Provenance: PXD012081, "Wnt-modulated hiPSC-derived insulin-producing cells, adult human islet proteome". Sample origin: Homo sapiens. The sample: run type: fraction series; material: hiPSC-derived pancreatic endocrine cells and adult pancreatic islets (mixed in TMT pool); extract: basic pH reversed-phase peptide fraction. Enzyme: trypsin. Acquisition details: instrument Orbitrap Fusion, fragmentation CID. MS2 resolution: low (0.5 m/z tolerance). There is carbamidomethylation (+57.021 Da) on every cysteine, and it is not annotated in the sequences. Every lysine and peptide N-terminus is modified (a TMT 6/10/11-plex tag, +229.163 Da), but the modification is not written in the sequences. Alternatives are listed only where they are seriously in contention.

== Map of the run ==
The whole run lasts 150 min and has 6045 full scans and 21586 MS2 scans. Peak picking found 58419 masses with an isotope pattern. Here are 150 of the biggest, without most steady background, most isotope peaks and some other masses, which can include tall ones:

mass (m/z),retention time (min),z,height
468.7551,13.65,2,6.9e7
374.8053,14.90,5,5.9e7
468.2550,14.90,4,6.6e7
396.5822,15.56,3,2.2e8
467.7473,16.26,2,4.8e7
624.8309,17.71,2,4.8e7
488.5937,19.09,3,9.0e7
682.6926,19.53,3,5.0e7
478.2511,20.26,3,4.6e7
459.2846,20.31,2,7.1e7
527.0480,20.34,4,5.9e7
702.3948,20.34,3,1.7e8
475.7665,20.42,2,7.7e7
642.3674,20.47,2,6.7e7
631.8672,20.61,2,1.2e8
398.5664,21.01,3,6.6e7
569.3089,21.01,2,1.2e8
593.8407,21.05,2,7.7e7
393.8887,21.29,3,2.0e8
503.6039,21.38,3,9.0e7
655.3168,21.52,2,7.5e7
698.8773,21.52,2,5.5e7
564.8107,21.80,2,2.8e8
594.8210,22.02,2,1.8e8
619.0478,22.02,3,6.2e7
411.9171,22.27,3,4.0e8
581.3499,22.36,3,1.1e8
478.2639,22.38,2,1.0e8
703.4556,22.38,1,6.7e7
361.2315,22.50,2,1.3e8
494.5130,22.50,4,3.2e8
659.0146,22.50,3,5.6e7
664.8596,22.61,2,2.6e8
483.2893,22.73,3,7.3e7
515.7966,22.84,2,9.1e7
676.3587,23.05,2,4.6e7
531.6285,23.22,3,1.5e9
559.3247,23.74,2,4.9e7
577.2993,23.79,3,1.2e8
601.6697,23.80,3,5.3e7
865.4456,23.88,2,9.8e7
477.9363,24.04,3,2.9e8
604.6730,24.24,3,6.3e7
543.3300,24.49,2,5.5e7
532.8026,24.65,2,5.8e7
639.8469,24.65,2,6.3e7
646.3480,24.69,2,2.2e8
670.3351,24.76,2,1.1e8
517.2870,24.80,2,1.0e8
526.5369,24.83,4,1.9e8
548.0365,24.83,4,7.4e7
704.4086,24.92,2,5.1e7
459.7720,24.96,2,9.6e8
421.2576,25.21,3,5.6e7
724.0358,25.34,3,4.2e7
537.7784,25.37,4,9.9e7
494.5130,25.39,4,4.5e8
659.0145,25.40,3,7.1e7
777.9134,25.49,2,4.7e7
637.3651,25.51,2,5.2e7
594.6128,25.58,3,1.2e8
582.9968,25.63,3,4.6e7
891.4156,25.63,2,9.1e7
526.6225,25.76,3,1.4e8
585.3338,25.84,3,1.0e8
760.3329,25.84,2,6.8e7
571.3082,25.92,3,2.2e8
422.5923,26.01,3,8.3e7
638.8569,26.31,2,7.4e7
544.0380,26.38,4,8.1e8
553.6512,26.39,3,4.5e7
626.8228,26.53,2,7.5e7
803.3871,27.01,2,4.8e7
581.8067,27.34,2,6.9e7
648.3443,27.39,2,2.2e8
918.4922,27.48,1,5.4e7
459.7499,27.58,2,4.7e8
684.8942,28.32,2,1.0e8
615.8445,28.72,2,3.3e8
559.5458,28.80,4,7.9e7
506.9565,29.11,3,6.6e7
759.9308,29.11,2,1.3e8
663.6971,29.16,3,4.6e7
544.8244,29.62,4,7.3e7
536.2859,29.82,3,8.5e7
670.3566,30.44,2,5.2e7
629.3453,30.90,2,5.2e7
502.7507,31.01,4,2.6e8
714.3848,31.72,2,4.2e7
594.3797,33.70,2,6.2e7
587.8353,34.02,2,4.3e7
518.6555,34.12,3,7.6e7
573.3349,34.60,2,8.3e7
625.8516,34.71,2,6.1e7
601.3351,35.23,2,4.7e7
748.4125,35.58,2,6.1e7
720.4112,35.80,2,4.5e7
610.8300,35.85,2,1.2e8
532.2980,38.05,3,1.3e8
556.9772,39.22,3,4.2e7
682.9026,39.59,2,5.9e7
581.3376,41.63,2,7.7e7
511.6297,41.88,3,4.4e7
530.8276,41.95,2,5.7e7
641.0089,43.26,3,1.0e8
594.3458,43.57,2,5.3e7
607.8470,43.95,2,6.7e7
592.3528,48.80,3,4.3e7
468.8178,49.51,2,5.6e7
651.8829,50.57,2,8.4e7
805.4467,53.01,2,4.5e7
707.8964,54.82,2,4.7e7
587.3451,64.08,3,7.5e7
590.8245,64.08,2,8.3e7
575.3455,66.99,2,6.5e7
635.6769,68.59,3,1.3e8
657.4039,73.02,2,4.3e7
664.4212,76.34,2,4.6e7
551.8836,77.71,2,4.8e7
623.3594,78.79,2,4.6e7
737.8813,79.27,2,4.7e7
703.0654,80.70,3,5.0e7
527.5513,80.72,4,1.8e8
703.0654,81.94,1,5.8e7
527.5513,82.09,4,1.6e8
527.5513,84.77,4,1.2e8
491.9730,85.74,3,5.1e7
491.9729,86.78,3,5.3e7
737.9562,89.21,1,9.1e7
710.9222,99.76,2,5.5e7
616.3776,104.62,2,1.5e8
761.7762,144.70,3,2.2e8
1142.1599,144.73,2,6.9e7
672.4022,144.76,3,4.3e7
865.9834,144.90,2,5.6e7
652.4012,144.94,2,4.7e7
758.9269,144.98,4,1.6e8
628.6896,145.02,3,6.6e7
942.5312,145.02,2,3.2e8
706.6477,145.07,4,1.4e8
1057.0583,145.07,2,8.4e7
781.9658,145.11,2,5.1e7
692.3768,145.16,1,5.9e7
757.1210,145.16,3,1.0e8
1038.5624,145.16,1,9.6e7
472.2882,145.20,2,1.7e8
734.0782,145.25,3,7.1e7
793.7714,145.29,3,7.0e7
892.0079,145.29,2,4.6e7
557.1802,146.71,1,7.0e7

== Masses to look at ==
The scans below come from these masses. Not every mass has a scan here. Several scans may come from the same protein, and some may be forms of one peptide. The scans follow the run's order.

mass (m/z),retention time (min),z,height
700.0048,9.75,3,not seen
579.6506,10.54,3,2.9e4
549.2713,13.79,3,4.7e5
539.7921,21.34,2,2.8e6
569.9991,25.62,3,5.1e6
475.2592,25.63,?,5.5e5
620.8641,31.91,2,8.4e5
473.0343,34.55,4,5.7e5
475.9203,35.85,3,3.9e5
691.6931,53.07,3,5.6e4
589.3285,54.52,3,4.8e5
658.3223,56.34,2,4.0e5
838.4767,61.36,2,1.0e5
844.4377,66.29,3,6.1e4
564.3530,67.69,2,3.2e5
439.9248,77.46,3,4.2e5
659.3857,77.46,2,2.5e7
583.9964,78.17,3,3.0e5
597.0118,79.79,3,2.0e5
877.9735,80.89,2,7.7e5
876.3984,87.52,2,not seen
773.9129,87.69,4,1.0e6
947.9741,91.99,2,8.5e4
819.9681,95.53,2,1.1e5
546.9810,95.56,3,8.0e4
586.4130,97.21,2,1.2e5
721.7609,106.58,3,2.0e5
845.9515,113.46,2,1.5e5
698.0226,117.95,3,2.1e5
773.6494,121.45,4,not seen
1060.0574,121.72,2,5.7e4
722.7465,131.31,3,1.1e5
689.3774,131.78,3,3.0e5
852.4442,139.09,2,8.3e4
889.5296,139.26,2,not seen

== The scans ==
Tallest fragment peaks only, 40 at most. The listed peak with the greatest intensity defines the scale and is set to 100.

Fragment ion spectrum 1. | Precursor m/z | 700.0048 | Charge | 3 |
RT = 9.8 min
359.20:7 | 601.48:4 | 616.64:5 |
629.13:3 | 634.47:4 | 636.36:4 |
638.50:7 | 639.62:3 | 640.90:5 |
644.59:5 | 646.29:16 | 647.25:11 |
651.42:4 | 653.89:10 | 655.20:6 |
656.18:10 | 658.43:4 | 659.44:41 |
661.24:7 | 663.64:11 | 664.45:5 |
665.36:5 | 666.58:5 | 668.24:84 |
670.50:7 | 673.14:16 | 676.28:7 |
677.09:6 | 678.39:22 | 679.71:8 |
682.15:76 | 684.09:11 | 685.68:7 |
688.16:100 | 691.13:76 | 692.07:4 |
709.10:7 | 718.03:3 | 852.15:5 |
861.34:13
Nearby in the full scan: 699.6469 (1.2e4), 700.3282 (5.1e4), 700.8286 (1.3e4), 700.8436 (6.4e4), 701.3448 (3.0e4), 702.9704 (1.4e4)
Fragment annotation: nothing assigned
Putative peptide: unassigned

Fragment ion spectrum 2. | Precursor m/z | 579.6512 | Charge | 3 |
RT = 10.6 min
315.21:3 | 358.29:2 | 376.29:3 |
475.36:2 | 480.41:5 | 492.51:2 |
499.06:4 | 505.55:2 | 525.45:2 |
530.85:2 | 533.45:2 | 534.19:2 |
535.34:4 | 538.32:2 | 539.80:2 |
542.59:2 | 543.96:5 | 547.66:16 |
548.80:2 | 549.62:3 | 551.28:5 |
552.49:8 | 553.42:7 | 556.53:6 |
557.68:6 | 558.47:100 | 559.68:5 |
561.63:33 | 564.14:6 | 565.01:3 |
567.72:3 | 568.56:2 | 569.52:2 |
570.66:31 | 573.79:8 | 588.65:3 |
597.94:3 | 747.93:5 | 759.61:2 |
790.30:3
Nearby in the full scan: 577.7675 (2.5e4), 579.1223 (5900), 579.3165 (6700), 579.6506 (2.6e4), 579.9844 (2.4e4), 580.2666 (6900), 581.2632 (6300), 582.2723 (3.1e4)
Fragment annotation: 376.29 y1
Putative peptide: QRDSEIM[+15.9949]QQK
Probability: 90%

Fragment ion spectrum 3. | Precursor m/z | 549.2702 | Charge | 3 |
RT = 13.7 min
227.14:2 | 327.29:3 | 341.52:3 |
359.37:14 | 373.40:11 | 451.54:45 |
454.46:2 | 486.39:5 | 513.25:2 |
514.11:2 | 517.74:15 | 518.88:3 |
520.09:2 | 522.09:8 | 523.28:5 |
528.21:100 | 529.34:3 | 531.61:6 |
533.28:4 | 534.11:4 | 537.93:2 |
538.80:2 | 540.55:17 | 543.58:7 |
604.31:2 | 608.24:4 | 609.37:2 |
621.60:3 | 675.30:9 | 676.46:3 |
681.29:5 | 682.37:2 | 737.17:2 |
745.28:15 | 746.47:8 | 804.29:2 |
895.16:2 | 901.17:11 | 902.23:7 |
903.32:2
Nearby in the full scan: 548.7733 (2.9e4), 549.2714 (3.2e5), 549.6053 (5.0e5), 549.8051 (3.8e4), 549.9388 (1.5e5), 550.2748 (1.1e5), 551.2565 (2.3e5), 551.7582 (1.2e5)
Fragment annotation: 373.40 b5^2+, 451.54 y8^2+, 486.39 b7^2+, 533.28 y4, 604.31 y5, 608.24 b4, 609.37 b4 13C, 675.30 y6, 676.46 y6 13C, 745.28 b5, 746.47 b5 13C, 804.29 y7
Putative peptide: SM[+15.9949]SGHPEAAQMVR
Probability: 98%

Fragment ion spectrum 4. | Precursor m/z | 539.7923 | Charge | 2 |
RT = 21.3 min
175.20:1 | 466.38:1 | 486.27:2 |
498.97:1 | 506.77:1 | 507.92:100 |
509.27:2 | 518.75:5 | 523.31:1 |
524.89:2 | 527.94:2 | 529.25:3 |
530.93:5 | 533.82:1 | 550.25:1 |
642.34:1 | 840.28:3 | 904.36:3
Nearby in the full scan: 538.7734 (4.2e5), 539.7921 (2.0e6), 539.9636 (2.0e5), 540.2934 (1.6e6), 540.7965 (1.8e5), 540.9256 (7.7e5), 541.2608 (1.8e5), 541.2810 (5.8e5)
Fragment annotation: 529.25 b3, 530.93 precursor-18^2+, 642.34 b4, 904.36 b6
Putative peptide: AVELM[+15.9949]DR
Probability: 90%

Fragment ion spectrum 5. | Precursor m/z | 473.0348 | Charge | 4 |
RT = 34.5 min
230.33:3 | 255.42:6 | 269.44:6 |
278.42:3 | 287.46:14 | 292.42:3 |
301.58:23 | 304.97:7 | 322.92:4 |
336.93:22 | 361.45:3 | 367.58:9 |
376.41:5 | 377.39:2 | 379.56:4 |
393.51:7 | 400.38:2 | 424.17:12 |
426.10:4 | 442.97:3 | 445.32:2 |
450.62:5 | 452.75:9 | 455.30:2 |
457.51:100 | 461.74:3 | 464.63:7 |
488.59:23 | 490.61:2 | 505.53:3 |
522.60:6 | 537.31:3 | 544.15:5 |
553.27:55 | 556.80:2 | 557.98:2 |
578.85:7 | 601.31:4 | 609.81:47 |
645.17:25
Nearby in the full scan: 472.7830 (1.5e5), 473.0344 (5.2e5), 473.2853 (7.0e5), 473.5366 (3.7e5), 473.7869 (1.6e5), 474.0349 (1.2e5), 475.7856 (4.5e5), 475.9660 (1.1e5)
Fragment annotation: 301.58 b3^2+, 336.93 b4^2+, 367.58 y2^2+, 376.41 y1, 393.51 b5^2+, 424.17 y3^2+, 457.51 b6^2+, 488.59 y4^2+, 553.27 y5^2+, 601.31 b3, 609.81 y6^2+, 645.17 y7^2+
Putative peptide: M[+15.9949]SHALEEIKK
Probability: 99%

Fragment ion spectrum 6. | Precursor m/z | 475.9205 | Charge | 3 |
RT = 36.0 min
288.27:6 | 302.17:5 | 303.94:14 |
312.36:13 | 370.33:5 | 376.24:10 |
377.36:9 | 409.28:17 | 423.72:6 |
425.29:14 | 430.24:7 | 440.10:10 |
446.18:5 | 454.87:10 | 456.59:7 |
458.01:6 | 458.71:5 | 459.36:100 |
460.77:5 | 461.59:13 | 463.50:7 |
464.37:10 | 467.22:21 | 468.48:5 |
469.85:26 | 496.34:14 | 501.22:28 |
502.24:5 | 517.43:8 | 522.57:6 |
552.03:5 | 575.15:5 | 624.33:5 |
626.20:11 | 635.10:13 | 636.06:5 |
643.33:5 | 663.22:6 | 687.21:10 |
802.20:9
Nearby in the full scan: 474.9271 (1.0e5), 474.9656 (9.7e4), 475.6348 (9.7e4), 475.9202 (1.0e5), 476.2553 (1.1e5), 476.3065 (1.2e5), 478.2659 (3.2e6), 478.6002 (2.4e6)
Fragment annotation: 312.36 y2, 370.33 y6^2+, 425.29 y3, 430.24 b2, 463.50 y7^2+, 496.34 y4, 501.22 b3 or b7^2+, 624.33 y5, 626.20 b9^2+, 687.21 b4, 802.20 b5
Putative peptide: EAAWDQALHR
Probability: 99%

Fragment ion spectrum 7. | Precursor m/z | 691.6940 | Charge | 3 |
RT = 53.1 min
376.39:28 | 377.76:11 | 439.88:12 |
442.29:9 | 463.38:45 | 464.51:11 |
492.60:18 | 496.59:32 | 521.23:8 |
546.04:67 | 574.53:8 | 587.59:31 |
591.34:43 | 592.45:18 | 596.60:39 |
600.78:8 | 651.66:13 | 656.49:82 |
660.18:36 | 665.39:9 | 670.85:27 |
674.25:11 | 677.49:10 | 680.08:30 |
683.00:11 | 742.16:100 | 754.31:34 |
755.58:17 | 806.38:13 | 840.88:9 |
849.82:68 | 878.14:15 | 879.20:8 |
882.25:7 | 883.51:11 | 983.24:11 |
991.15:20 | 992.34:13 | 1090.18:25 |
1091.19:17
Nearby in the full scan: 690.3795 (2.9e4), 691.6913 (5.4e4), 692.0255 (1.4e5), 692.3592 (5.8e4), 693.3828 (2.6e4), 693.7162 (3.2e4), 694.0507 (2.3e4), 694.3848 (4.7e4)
Fragment annotation: 376.39 y1, 377.76 y4^2+, 463.38 y2, 464.51 y2 13C, 496.59 b7^2+, 546.04 b8^2+, 591.34 y3, 592.45 y3 13C, 596.60 b9^2+, 660.18 b10^2+, 674.25 b4-18, 742.16 b11^2+, 754.31 y4, 849.82 b13^2+, 878.14 b6, 879.20 b6 13C, 882.25 y5, 983.24 y6
Putative peptide: M[+15.9949]EGEDALVTQYQSK
Probability: 99%

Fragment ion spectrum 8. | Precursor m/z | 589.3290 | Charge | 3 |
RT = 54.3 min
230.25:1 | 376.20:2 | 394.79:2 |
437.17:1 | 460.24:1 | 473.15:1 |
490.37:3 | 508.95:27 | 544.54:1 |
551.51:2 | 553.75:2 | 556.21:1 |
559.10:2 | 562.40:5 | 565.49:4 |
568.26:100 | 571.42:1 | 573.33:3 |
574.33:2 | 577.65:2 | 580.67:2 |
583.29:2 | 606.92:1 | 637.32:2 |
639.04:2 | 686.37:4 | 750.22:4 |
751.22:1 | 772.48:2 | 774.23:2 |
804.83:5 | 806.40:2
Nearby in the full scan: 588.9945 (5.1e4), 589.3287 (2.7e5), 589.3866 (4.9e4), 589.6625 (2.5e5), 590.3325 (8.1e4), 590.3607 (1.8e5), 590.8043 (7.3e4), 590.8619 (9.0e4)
Fragment annotation: 376.20 y1, 490.37 y2, 508.95 b6^2+, 565.49 b7^2+, 583.29 precursor-18^3+, 639.04 b8^2+, 750.22 y4, 751.22 y4 13C
Putative peptide: LRCELDIM[+15.9949]NK
Probability: 99%

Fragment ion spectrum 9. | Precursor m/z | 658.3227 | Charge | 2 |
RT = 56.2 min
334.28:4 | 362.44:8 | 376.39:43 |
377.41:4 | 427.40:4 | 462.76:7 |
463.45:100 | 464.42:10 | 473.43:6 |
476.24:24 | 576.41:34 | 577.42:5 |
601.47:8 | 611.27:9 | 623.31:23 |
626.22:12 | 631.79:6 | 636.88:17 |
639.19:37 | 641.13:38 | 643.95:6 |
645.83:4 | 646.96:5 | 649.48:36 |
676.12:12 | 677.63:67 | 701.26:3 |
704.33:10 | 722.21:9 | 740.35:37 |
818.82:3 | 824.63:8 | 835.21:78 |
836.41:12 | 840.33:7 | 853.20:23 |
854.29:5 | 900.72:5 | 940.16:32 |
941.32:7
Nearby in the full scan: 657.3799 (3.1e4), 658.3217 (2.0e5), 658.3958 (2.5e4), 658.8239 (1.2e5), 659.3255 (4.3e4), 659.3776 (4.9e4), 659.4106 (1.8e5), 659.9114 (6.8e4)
Fragment annotation: nothing assigned
Putative peptide: no reliable match

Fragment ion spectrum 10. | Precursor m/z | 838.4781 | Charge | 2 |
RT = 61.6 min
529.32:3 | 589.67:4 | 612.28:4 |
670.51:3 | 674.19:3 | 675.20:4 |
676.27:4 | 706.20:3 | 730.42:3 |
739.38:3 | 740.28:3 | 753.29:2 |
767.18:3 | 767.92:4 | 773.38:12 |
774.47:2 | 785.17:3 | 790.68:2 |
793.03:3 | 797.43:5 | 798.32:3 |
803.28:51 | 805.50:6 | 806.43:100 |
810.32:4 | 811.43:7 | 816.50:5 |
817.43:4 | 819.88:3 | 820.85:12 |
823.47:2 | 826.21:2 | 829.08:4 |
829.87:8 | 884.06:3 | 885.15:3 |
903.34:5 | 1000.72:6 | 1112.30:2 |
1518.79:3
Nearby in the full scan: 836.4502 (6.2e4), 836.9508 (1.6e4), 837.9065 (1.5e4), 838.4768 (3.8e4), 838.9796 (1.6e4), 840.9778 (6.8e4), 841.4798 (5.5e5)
Fragment annotation: 773.38 y5, 774.47 y5 13C, 903.34 b6
Putative peptide: M[+15.9949]ALDQVPSVNK
Probability: 90%

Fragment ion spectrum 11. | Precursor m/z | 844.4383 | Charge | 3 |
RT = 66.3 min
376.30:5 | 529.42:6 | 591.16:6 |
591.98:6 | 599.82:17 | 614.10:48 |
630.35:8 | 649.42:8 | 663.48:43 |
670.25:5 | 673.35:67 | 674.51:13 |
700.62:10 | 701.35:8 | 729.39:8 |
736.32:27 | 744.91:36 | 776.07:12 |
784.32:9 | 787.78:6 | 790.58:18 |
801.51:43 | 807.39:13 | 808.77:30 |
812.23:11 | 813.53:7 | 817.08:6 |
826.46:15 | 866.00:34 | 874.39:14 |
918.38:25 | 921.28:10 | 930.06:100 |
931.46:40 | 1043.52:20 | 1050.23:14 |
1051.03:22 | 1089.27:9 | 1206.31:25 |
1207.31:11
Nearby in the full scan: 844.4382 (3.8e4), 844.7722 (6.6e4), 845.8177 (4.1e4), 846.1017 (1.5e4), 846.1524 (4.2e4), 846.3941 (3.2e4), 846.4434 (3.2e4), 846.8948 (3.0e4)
Fragment annotation: 376.30 y1, 614.10 b9^2+, 663.48 b10^2+, 673.35 y4, 674.51 y4 13C, 701.35 y16^3+, 736.32 b11-17^2+ or b11-18^2+, 744.91 b11^2+, 784.32 y5-17, 801.51 y5 or b12^2+, 807.39 y12^2+, 866.00 b13^2+, 918.38 b6, 930.06 b14^2+, 1043.52 y7, 1051.03 y16^2+, 1089.27 b8
Putative peptide: SNVCIN[+0.9840]GNHVYLEQPEAK
Probability: 90%
Other possibilities: SN[+0.9840]VCINGNHVYLEQPEAK, probability 5%
The fragments leave the site open.

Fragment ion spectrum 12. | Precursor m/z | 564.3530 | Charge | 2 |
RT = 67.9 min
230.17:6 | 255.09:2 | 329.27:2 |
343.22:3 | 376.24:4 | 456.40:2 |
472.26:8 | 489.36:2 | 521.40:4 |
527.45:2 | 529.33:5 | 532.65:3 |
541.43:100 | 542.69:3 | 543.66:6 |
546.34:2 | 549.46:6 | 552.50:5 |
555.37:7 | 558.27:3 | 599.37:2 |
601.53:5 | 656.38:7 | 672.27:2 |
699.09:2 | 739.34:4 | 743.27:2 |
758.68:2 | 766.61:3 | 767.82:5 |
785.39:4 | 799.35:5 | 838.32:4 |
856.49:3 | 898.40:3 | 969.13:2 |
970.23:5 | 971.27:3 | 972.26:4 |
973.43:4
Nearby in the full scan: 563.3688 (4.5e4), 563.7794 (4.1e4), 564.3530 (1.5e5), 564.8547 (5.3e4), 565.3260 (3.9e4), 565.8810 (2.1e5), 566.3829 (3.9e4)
Fragment annotation: 255.09 y2-17, 343.22 b1, 456.40 b2, 472.26 y4, 527.45 b3, 555.37 precursor-18^2+, 656.38 b4, 672.27 y6, 743.27 b5, 785.39 y7, 856.49 b6
Putative peptide: LLAESLPR
Probability: 99%

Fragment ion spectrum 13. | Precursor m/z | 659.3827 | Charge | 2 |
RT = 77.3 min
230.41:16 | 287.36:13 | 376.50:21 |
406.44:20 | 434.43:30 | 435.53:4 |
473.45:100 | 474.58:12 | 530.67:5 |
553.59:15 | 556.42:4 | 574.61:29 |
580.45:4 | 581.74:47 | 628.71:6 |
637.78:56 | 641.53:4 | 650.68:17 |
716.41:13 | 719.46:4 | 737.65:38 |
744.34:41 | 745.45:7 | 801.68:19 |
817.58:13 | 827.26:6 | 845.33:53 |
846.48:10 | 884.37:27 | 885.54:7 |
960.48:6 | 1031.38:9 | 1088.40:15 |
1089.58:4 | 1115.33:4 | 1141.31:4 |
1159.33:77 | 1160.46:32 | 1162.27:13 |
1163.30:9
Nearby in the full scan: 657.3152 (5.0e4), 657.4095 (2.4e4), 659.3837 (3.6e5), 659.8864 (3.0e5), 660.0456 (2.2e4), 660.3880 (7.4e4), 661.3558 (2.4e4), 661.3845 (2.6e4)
Fragment annotation: 287.36 b1, 376.50 y1, 406.44 a2, 434.43 b2, 435.53 b2 13C, 473.45 y2, 474.58 y2 13C, 553.59 a3, 556.42 y3-18, 574.61 y3, 581.74 b3, 650.68 precursor-18^2+, 719.46 y4-18, 737.65 y4, 744.34 b4, 745.45 b4 13C, 817.58 a5, 845.33 b5, 846.48 b5 13C, 884.37 y5, 885.54 y5 13C
Putative peptide: GFFYTPK
Probability: 99%

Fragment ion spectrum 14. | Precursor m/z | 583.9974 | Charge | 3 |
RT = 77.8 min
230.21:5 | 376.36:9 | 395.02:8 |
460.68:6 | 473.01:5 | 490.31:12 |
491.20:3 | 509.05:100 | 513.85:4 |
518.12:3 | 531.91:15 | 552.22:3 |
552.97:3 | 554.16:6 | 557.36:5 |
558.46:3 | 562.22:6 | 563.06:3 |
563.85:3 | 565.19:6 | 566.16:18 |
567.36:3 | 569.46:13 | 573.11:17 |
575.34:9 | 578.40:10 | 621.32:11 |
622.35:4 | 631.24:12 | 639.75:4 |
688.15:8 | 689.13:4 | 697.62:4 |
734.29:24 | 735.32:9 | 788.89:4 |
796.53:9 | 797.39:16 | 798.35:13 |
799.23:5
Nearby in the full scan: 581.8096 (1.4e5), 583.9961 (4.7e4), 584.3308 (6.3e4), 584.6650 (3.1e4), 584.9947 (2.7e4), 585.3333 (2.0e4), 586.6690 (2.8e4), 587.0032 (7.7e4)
Compared with scan 8, the neutral mass is about 15.99 Da lighter. Recurring here: scan 8's b6^2+, y1 and y2. Shifted by that mass: scan 8's y4 to 734.29.
Fragment annotation: 376.36 y1, 490.31 y2, 491.20 y2 13C, 509.05 b6^2+, 578.40 precursor-18^3+, 621.32 y3, 622.35 y3 13C, 631.24 b8^2+ or a3, 688.15 b9^2+, 734.29 y4, 735.32 y4 13C
Putative peptide: LRCELDIMNK
Probability: 99%

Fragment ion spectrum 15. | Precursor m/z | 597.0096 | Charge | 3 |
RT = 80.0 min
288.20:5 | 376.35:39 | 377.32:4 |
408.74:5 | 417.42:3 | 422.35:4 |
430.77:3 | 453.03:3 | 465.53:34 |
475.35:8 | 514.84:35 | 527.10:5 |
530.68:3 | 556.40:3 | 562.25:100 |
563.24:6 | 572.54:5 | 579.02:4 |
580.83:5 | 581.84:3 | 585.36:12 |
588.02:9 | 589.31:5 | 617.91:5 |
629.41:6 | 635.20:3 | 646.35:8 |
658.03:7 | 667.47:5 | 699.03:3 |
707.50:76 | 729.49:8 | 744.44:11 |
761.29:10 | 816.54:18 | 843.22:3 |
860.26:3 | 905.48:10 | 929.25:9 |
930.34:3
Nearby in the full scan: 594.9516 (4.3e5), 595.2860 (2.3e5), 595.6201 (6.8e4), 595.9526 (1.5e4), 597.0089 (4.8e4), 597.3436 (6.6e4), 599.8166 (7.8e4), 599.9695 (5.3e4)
Fragment annotation: 465.53 b5^2+, 514.84 b6^2+, 588.02 y7^2+, 646.35 y3, 744.44 y4-17, 761.29 y4, 860.26 y5, 929.25 b5, 930.34 b5 13C
Putative peptide: RLDEWVDKNR
Probability: 90%

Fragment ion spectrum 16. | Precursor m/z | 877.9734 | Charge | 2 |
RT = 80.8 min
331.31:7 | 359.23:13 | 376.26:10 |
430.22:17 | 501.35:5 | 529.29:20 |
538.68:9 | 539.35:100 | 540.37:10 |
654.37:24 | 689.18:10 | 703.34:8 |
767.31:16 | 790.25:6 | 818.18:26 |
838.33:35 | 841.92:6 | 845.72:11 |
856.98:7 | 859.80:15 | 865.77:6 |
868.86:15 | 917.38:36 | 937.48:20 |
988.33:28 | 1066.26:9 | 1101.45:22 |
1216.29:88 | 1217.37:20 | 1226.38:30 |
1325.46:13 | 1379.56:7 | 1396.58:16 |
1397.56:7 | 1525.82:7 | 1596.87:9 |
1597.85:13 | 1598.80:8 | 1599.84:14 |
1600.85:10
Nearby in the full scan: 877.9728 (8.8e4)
Fragment annotation: 331.31 a1, 359.23 b1 or y1-17, 376.26 y1, 430.22 b2, 501.35 a3, 529.29 b3, 539.35 y2, 540.37 y2 13C, 654.37 y3, 689.18 b4, 767.31 y4, 790.25 a5, 818.18 b5, 838.33 y5, 868.86 precursor-18^2+, 917.38 b6, 937.48 y6, 988.33 b7, 1066.26 y7, 1101.45 b8, 1216.29 b9, 1217.37 b9 13C, 1226.38 y8, 1325.46 y9, 1396.58 y10, 1397.56 y10 13C
Putative peptide: EAVCEVALDYK
Probability: 99%

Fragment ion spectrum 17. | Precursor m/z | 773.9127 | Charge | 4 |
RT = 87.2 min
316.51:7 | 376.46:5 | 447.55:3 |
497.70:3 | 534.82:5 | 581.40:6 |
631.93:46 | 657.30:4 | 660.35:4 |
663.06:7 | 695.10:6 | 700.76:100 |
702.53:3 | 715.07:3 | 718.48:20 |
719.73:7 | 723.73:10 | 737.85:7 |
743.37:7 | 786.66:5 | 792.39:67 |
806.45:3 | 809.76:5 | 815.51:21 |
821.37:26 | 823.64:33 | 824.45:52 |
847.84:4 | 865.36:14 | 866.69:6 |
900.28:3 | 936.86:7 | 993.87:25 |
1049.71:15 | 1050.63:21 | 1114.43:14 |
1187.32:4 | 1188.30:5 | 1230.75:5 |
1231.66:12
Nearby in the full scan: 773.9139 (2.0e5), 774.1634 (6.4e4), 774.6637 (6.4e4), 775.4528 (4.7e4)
Fragment annotation: nothing assigned
Putative peptide: no peptide assigned

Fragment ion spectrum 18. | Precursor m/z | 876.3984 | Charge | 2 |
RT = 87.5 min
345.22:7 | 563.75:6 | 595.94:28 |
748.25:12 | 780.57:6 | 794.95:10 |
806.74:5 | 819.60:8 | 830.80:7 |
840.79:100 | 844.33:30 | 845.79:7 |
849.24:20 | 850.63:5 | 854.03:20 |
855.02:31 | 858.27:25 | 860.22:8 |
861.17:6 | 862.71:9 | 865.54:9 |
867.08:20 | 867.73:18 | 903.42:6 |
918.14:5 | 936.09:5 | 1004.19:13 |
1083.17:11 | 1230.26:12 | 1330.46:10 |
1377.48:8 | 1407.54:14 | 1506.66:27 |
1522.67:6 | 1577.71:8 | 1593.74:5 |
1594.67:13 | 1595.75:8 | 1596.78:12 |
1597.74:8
Fragment annotation: 345.22 b1, 748.25 b4, 849.24 b5, 867.08 precursor-18^2+, 903.42 y7, 918.14 b6-18, 936.09 b6, 1004.19 y8, 1083.17 b7, 1230.26 b8, 1377.48 b9, 1407.54 y11, 1506.66 b10, 1577.71 b11
Putative peptide: DCNETSFFFEAR
Probability: 99%

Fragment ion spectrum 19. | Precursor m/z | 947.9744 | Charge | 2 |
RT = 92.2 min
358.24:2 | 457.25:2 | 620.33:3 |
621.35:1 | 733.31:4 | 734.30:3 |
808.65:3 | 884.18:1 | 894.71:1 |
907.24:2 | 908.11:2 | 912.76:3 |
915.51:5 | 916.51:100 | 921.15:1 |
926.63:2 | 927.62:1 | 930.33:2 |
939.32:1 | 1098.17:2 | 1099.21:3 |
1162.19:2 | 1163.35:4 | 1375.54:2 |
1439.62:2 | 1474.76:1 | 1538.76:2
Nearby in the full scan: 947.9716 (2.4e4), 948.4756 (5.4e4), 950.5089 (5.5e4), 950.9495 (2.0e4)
Fragment annotation: 358.24 b1, 457.25 b2, 620.33 b3, 621.35 b3 13C, 733.31 b4
Putative peptide: QVYLPM[+15.9949]SYCYAVR
Probability: 90%

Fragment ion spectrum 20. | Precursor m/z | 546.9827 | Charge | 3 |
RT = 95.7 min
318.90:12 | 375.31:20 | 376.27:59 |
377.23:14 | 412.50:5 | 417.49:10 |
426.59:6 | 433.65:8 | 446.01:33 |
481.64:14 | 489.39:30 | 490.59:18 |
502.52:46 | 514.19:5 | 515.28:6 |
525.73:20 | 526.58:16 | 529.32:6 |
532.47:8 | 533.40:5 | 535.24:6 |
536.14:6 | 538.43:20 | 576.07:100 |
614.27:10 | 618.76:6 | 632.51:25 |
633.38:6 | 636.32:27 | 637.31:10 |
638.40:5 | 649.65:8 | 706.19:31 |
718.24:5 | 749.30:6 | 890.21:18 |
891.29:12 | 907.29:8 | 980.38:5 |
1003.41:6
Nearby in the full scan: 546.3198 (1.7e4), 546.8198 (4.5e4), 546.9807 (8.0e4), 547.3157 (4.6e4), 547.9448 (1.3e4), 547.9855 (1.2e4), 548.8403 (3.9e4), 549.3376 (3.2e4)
Fragment annotation: 318.90 y3^2+, 375.31 y4^2+, 376.27 y1, 377.23 y1 13C, 446.01 b6^2+, 489.39 y2, 502.52 b7^2+, 576.07 b8^2+, 614.27 b4, 632.51 b9^2+ or y9-18^2+, 636.32 y3, 637.31 y3 13C, 749.30 y4, 890.21 b6, 891.29 b6 13C, 1003.41 b7
Putative peptide: QGAQFEIM[+15.9949]LK
Probability: 98%

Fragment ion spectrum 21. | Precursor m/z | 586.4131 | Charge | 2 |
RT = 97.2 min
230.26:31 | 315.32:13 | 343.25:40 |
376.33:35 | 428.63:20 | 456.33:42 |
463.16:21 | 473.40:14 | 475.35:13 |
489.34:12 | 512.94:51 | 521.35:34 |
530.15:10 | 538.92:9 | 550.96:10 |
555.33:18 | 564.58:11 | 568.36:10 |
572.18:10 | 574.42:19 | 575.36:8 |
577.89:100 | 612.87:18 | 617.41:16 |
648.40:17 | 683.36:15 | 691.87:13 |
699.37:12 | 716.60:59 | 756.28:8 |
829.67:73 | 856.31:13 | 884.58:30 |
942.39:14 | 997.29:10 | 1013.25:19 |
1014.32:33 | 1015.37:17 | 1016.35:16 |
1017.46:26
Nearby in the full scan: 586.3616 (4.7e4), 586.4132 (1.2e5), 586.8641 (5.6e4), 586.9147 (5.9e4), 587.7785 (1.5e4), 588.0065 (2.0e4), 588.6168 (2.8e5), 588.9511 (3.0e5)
Fragment annotation: 315.32 a1, 343.25 b1, 376.33 y1, 456.33 b2, 489.34 y2, 577.89 precursor-18^2+, 683.36 b5, 699.37 y5-17, 716.60 y5, 829.67 y6
Putative peptide: IIGAVLK
Probability: 60%

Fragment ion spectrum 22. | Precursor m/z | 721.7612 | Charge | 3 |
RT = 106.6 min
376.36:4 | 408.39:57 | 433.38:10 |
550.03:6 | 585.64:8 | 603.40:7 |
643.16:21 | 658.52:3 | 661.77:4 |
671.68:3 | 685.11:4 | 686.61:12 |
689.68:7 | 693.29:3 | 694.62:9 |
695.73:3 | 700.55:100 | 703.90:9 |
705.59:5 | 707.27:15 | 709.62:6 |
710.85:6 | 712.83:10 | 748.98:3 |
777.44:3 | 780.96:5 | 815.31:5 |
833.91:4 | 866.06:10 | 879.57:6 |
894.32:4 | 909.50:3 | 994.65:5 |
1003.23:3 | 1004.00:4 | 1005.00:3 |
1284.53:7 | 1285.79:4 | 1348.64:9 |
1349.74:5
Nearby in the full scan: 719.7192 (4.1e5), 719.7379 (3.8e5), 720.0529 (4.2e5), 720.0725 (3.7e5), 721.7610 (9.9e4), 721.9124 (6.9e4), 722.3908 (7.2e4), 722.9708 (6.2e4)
Fragment annotation: 376.36 y1, 408.39 b3^2+, 433.38 y2, 550.03 b6^2+, 585.64 b7^2+, 603.40 y4, 643.16 b8^2+, 700.55 b2, 707.27 b9^2+, 780.96 b10^2+, 866.06 b12^2+, 879.57 y6, 994.65 y7, 1348.64 y11, 1349.74 y11 13C
Putative peptide: KLN[+0.9840]GILADEM[+15.9949]GLGK
Probability: 98%

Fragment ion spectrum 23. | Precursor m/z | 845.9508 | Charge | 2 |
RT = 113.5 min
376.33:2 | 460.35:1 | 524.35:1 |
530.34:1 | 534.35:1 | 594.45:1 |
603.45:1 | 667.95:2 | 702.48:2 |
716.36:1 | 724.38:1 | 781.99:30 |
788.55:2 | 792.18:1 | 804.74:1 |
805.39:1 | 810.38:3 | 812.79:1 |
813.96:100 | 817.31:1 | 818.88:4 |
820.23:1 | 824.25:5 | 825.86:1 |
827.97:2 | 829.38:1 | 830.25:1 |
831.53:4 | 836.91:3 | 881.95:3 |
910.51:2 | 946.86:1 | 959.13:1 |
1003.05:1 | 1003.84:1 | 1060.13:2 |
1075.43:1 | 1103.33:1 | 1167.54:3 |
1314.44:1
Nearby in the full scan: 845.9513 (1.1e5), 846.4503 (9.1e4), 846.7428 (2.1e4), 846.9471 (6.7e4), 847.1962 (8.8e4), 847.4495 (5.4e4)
Fragment annotation: 810.38 y5, 836.91 precursor-18^2+, 1167.54 y8
Putative peptide: M[+15.9949]FPFIM[+15.9949]EGTK
Probability: 90%

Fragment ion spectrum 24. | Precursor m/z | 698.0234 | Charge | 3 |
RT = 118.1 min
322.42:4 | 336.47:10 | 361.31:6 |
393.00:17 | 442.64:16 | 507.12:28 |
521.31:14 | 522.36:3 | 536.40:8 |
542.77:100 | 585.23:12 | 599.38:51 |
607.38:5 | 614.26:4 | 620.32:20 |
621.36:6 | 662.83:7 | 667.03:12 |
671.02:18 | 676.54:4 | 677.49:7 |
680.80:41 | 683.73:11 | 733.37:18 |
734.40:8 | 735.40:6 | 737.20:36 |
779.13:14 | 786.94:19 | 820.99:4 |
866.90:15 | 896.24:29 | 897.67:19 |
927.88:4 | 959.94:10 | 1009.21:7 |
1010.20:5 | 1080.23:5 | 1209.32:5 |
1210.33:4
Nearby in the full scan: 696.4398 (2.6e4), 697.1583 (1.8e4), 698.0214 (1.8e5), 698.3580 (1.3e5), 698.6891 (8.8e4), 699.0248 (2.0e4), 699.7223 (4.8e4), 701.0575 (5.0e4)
Fragment annotation: 336.47 b4^2+, 361.31 y3, 393.00 b5^2+, 442.64 b6^2+, 507.12 b7^2+, 521.31 y4, 522.36 y4 13C, 542.77 b8^2+, 620.32 y5, 621.36 y5 13C, 671.02 b4 or b10-18^2+, 680.80 b10^2+, 733.37 y6, 734.40 y6 13C, 737.20 b11^2+, 866.90 b13^2+, 896.24 y7, 959.94 b15^2+, 1209.32 y10, 1210.33 y10 13C
Putative peptide: CGSHLVEALYLVCGER
Probability: 99%

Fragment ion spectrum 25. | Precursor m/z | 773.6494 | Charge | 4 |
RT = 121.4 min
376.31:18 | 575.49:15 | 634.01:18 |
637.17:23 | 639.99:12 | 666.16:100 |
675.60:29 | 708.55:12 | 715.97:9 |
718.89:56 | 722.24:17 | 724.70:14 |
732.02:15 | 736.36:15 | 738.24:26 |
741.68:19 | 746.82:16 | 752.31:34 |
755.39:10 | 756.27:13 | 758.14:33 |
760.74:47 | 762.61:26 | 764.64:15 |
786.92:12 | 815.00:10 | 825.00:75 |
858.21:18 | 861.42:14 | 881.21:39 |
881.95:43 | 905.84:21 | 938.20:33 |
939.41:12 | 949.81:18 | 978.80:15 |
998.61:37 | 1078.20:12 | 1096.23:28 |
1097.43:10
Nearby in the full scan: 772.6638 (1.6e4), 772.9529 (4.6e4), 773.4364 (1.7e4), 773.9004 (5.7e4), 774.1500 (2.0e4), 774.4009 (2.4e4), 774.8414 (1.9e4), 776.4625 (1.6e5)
Fragment annotation: 376.31 y1, 637.17 b3, 639.99 y8^2+, 666.16 y15^3+ or b10^2+, 718.89 y17^3+, 722.24 b11^2+, 732.02 y10^2+, 736.36 b4, 760.74 y11^2+, 786.92 b12^2+, 825.00 y12^2+, 881.95 y13^2+, 938.20 b6, 949.81 y14^2+, 998.61 y15^2+, 1096.23 b8, 1097.43 b8 13C
Putative peptide: DYEVSDSAPHLEGLAEFQENVRK
Probability: 99%

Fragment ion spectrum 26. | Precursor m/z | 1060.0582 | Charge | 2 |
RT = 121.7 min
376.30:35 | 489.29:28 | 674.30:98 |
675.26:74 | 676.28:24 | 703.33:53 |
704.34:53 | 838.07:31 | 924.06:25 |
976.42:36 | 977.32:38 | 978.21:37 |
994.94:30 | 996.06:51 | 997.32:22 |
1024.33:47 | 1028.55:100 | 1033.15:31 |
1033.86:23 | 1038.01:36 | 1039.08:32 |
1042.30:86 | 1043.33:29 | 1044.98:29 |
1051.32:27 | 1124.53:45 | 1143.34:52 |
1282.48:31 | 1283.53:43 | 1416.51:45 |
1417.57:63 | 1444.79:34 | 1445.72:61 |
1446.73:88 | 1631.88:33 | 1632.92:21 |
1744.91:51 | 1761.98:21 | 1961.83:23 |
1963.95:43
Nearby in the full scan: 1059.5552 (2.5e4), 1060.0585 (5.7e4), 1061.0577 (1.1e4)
Fragment annotation: 376.30 y1, 489.29 y2, 674.30 b4, 703.33 y4, 976.42 y7, 1051.32 precursor-17^2+, 1124.53 b8-18, 1444.79 y11
Putative peptide: EEADYSAFGTDTLIK via the M+1 peak
Probability: 85%

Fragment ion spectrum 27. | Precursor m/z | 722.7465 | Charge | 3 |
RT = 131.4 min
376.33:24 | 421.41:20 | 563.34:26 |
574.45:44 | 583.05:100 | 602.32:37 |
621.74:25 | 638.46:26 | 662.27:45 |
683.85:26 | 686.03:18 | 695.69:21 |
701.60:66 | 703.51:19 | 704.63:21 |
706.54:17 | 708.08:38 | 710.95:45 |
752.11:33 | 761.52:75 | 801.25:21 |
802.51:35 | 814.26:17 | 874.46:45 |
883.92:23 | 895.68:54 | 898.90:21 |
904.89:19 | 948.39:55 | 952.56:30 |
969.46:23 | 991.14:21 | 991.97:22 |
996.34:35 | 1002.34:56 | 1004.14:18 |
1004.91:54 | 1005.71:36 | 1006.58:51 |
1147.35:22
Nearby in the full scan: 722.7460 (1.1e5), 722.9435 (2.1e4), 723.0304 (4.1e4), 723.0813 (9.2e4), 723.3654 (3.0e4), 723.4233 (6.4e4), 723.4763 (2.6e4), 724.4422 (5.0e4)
Fragment annotation: 421.41 y7^2+, 563.34 b3, 583.05 y10^2+, 662.27 b4, 703.51 y12^2+, 710.95 b11-18^2+, 761.52 b5 or b12-18^2+, 802.51 y14^2+, 874.46 b6, 883.92 b14^2+, 895.68 y16^2+, 996.34 b16^2+, 1002.34 b7
Putative peptide: FGEVVLQPPELTARPQR
Probability: 99%

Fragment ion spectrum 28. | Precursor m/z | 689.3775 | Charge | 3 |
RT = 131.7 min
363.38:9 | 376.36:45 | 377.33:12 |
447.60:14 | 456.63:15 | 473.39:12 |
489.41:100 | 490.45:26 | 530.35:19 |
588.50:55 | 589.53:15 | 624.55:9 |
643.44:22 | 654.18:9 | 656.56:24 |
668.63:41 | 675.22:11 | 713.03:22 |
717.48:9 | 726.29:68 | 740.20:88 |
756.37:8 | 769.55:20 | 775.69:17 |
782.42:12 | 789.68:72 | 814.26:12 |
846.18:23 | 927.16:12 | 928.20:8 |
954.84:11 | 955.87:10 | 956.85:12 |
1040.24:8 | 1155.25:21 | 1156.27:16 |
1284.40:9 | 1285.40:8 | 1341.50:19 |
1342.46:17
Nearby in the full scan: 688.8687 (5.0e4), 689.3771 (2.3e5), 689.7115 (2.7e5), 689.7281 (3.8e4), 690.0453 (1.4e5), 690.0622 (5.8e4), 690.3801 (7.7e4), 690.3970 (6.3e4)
Fragment annotation: 363.38 y4^2+, 376.36 y1, 456.63 y6^2+, 473.39 b2-18, 489.41 y2, 490.45 y2 13C, 588.50 y3, 589.53 y3 13C, 740.20 b10^2+, 782.42 y5, 789.68 b11^2+, 846.18 b12^2+
Putative peptide: FNYCILDEGHVIK
Probability: 99%

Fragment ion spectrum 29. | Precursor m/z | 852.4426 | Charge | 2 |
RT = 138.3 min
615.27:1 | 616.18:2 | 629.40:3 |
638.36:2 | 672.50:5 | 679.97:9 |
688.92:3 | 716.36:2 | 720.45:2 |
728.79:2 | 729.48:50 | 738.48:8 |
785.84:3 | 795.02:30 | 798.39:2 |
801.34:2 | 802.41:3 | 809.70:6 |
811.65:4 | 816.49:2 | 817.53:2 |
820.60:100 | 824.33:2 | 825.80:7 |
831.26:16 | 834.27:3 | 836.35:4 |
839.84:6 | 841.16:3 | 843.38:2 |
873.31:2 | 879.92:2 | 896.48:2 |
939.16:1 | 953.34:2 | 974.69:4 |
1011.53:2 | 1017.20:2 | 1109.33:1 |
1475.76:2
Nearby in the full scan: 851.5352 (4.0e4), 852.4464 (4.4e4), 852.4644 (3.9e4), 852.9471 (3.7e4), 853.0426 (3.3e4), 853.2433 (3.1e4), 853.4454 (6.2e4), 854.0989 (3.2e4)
Fragment annotation: 720.45 y6, 843.38 precursor-18^2+
Putative peptide: FM[+15.9949]ATQCFATLIR
Probability: 65%

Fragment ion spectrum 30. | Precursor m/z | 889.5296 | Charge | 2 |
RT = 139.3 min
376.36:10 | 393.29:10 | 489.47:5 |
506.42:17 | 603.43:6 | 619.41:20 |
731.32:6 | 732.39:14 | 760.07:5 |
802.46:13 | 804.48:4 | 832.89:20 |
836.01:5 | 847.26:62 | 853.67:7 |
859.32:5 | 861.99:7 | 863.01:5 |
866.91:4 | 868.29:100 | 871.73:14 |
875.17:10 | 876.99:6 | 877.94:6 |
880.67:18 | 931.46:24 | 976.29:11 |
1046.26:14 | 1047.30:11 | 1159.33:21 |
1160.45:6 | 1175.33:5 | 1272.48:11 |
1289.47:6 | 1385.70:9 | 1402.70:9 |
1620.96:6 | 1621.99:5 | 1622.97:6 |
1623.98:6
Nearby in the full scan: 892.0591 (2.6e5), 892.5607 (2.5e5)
Fragment annotation: 376.36 y1, 393.29 b1, 489.47 y2, 506.42 b2, 603.43 y3, 619.41 b3, 731.32 y4, 732.39 b4, 802.46 y5, 847.26 b5, 880.67 precursor-18^2+, 931.46 y6, 976.29 b6, 1046.26 y7, 1047.30 y7 13C, 1159.33 y8, 1160.45 y8 13C, 1175.33 b8, 1272.48 y9 or b9-17, 1289.47 b9, 1385.70 y10, 1402.70 b10
Putative peptide: YLILDEAQNIK
Probability: 99%

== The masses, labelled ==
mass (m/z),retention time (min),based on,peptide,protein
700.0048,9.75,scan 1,unknown,-
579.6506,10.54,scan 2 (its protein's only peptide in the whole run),QRDSEIM[+15.9949]QQK,SERF2 (rests on one peptide)
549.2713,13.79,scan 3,SM[+15.9949]SGHPEAAQMVR,CKAP5
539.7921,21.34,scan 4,AVELM[+15.9949]DR,CKAP5
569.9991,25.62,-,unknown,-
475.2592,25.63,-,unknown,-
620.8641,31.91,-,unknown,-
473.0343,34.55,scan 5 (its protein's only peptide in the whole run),M[+15.9949]SHALEEIKK,KHDRBS2 (rests on one peptide)
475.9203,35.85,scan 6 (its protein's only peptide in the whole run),EAAWDQALHR,VWA5B2 (rests on one peptide)
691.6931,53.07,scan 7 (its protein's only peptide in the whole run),M[+15.9949]EGEDALVTQYQSK,RAB11FIP1 (rests on one peptide)
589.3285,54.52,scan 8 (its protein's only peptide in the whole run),LRCELDIM[+15.9949]NK,CRBN (rests on one peptide)
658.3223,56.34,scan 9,unknown,-
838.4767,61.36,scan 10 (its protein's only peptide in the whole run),M[+15.9949]ALDQVPSVNK,IFT88 (rests on one peptide)
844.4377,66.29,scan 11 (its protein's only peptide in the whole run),SNVCIN[+0.9840]GNHVYLEQPEAK (site uncertain),RAB11FIP1 (rests on one peptide)
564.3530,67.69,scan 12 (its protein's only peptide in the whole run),LLAESLPR,VPS13D (rests on one peptide)
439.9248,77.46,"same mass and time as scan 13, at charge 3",GFFYTPK,INS-IGF2 (or a close relative)
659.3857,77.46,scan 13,GFFYTPK,INS-IGF2 (or a close relative)
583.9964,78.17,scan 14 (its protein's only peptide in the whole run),LRCELDIMNK,CRBN (rests on one peptide)
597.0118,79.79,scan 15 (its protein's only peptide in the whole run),RLDEWVDKNR,KAT8 (rests on one peptide)
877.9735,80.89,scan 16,EAVCEVALDYK,SPTBN1
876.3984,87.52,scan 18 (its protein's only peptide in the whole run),DCNETSFFFEAR,EPB41L4A (rests on one peptide)
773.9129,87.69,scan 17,unknown,-
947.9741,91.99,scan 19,QVYLPM[+15.9949]SYCYAVR,LSS
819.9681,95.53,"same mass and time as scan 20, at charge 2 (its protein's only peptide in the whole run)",QGAQFEIM[+15.9949]LK,SFSWAP (rests on one peptide)
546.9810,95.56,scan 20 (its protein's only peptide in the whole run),QGAQFEIM[+15.9949]LK,SFSWAP (rests on one peptide)
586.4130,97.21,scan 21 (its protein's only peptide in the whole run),IIGAVLK (uncertain),"OR6N2, if the peptide is right (rests on one peptide)"
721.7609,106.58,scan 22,KLN[+0.9840]GILADEM[+15.9949]GLGK,SRCAP
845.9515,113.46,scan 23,M[+15.9949]FPFIM[+15.9949]EGTK,CKAP5
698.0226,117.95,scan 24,CGSHLVEALYLVCGER,INS-IGF2 (or a close relative)
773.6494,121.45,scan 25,DYEVSDSAPHLEGLAEFQENVRK,SPC25
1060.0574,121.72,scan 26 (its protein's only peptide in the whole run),EEADYSAFGTDTLIK via the M+1 peak,PARD6B (rests on one peptide)
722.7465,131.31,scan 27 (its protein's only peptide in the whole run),FGEVVLQPPELTARPQR,CCDC137 (rests on one peptide)
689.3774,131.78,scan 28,FNYCILDEGHVIK,BTAF1
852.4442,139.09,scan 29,FM[+15.9949]ATQCFATLIR (uncertain),"BTAF1, if the peptide is right"
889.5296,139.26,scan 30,YLILDEAQNIK,SRCAP

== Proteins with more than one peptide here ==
- Scans 3, 4 and 23: 3 peptides of Cytoskeleton-associated protein 5 (CKAP5, Q14008). These scans cover residues 626-632, 1325-1334 and 1469-1481 of its 2032 residues.
- Scans 7 and 11: 2 peptides of Rab11 family-interacting protein 1 (RAB11FIP1, Q6WKZ4). These scans cover residues 315-332 and 913-926 of its 1283 residues.
- Scans 13 and 24: 2 peptides of Insulin, isoform 2 (INS-IGF2, F8WCM5). These scans cover residues 31-53 of its 200 residues. Each could also come from a close relative.
- Scans 22 and 30: 2 peptides of Helicase SRCAP (SRCAP, Q6ZRS2). These scans cover residues 636-649 and 742-752 of its 3230 residues.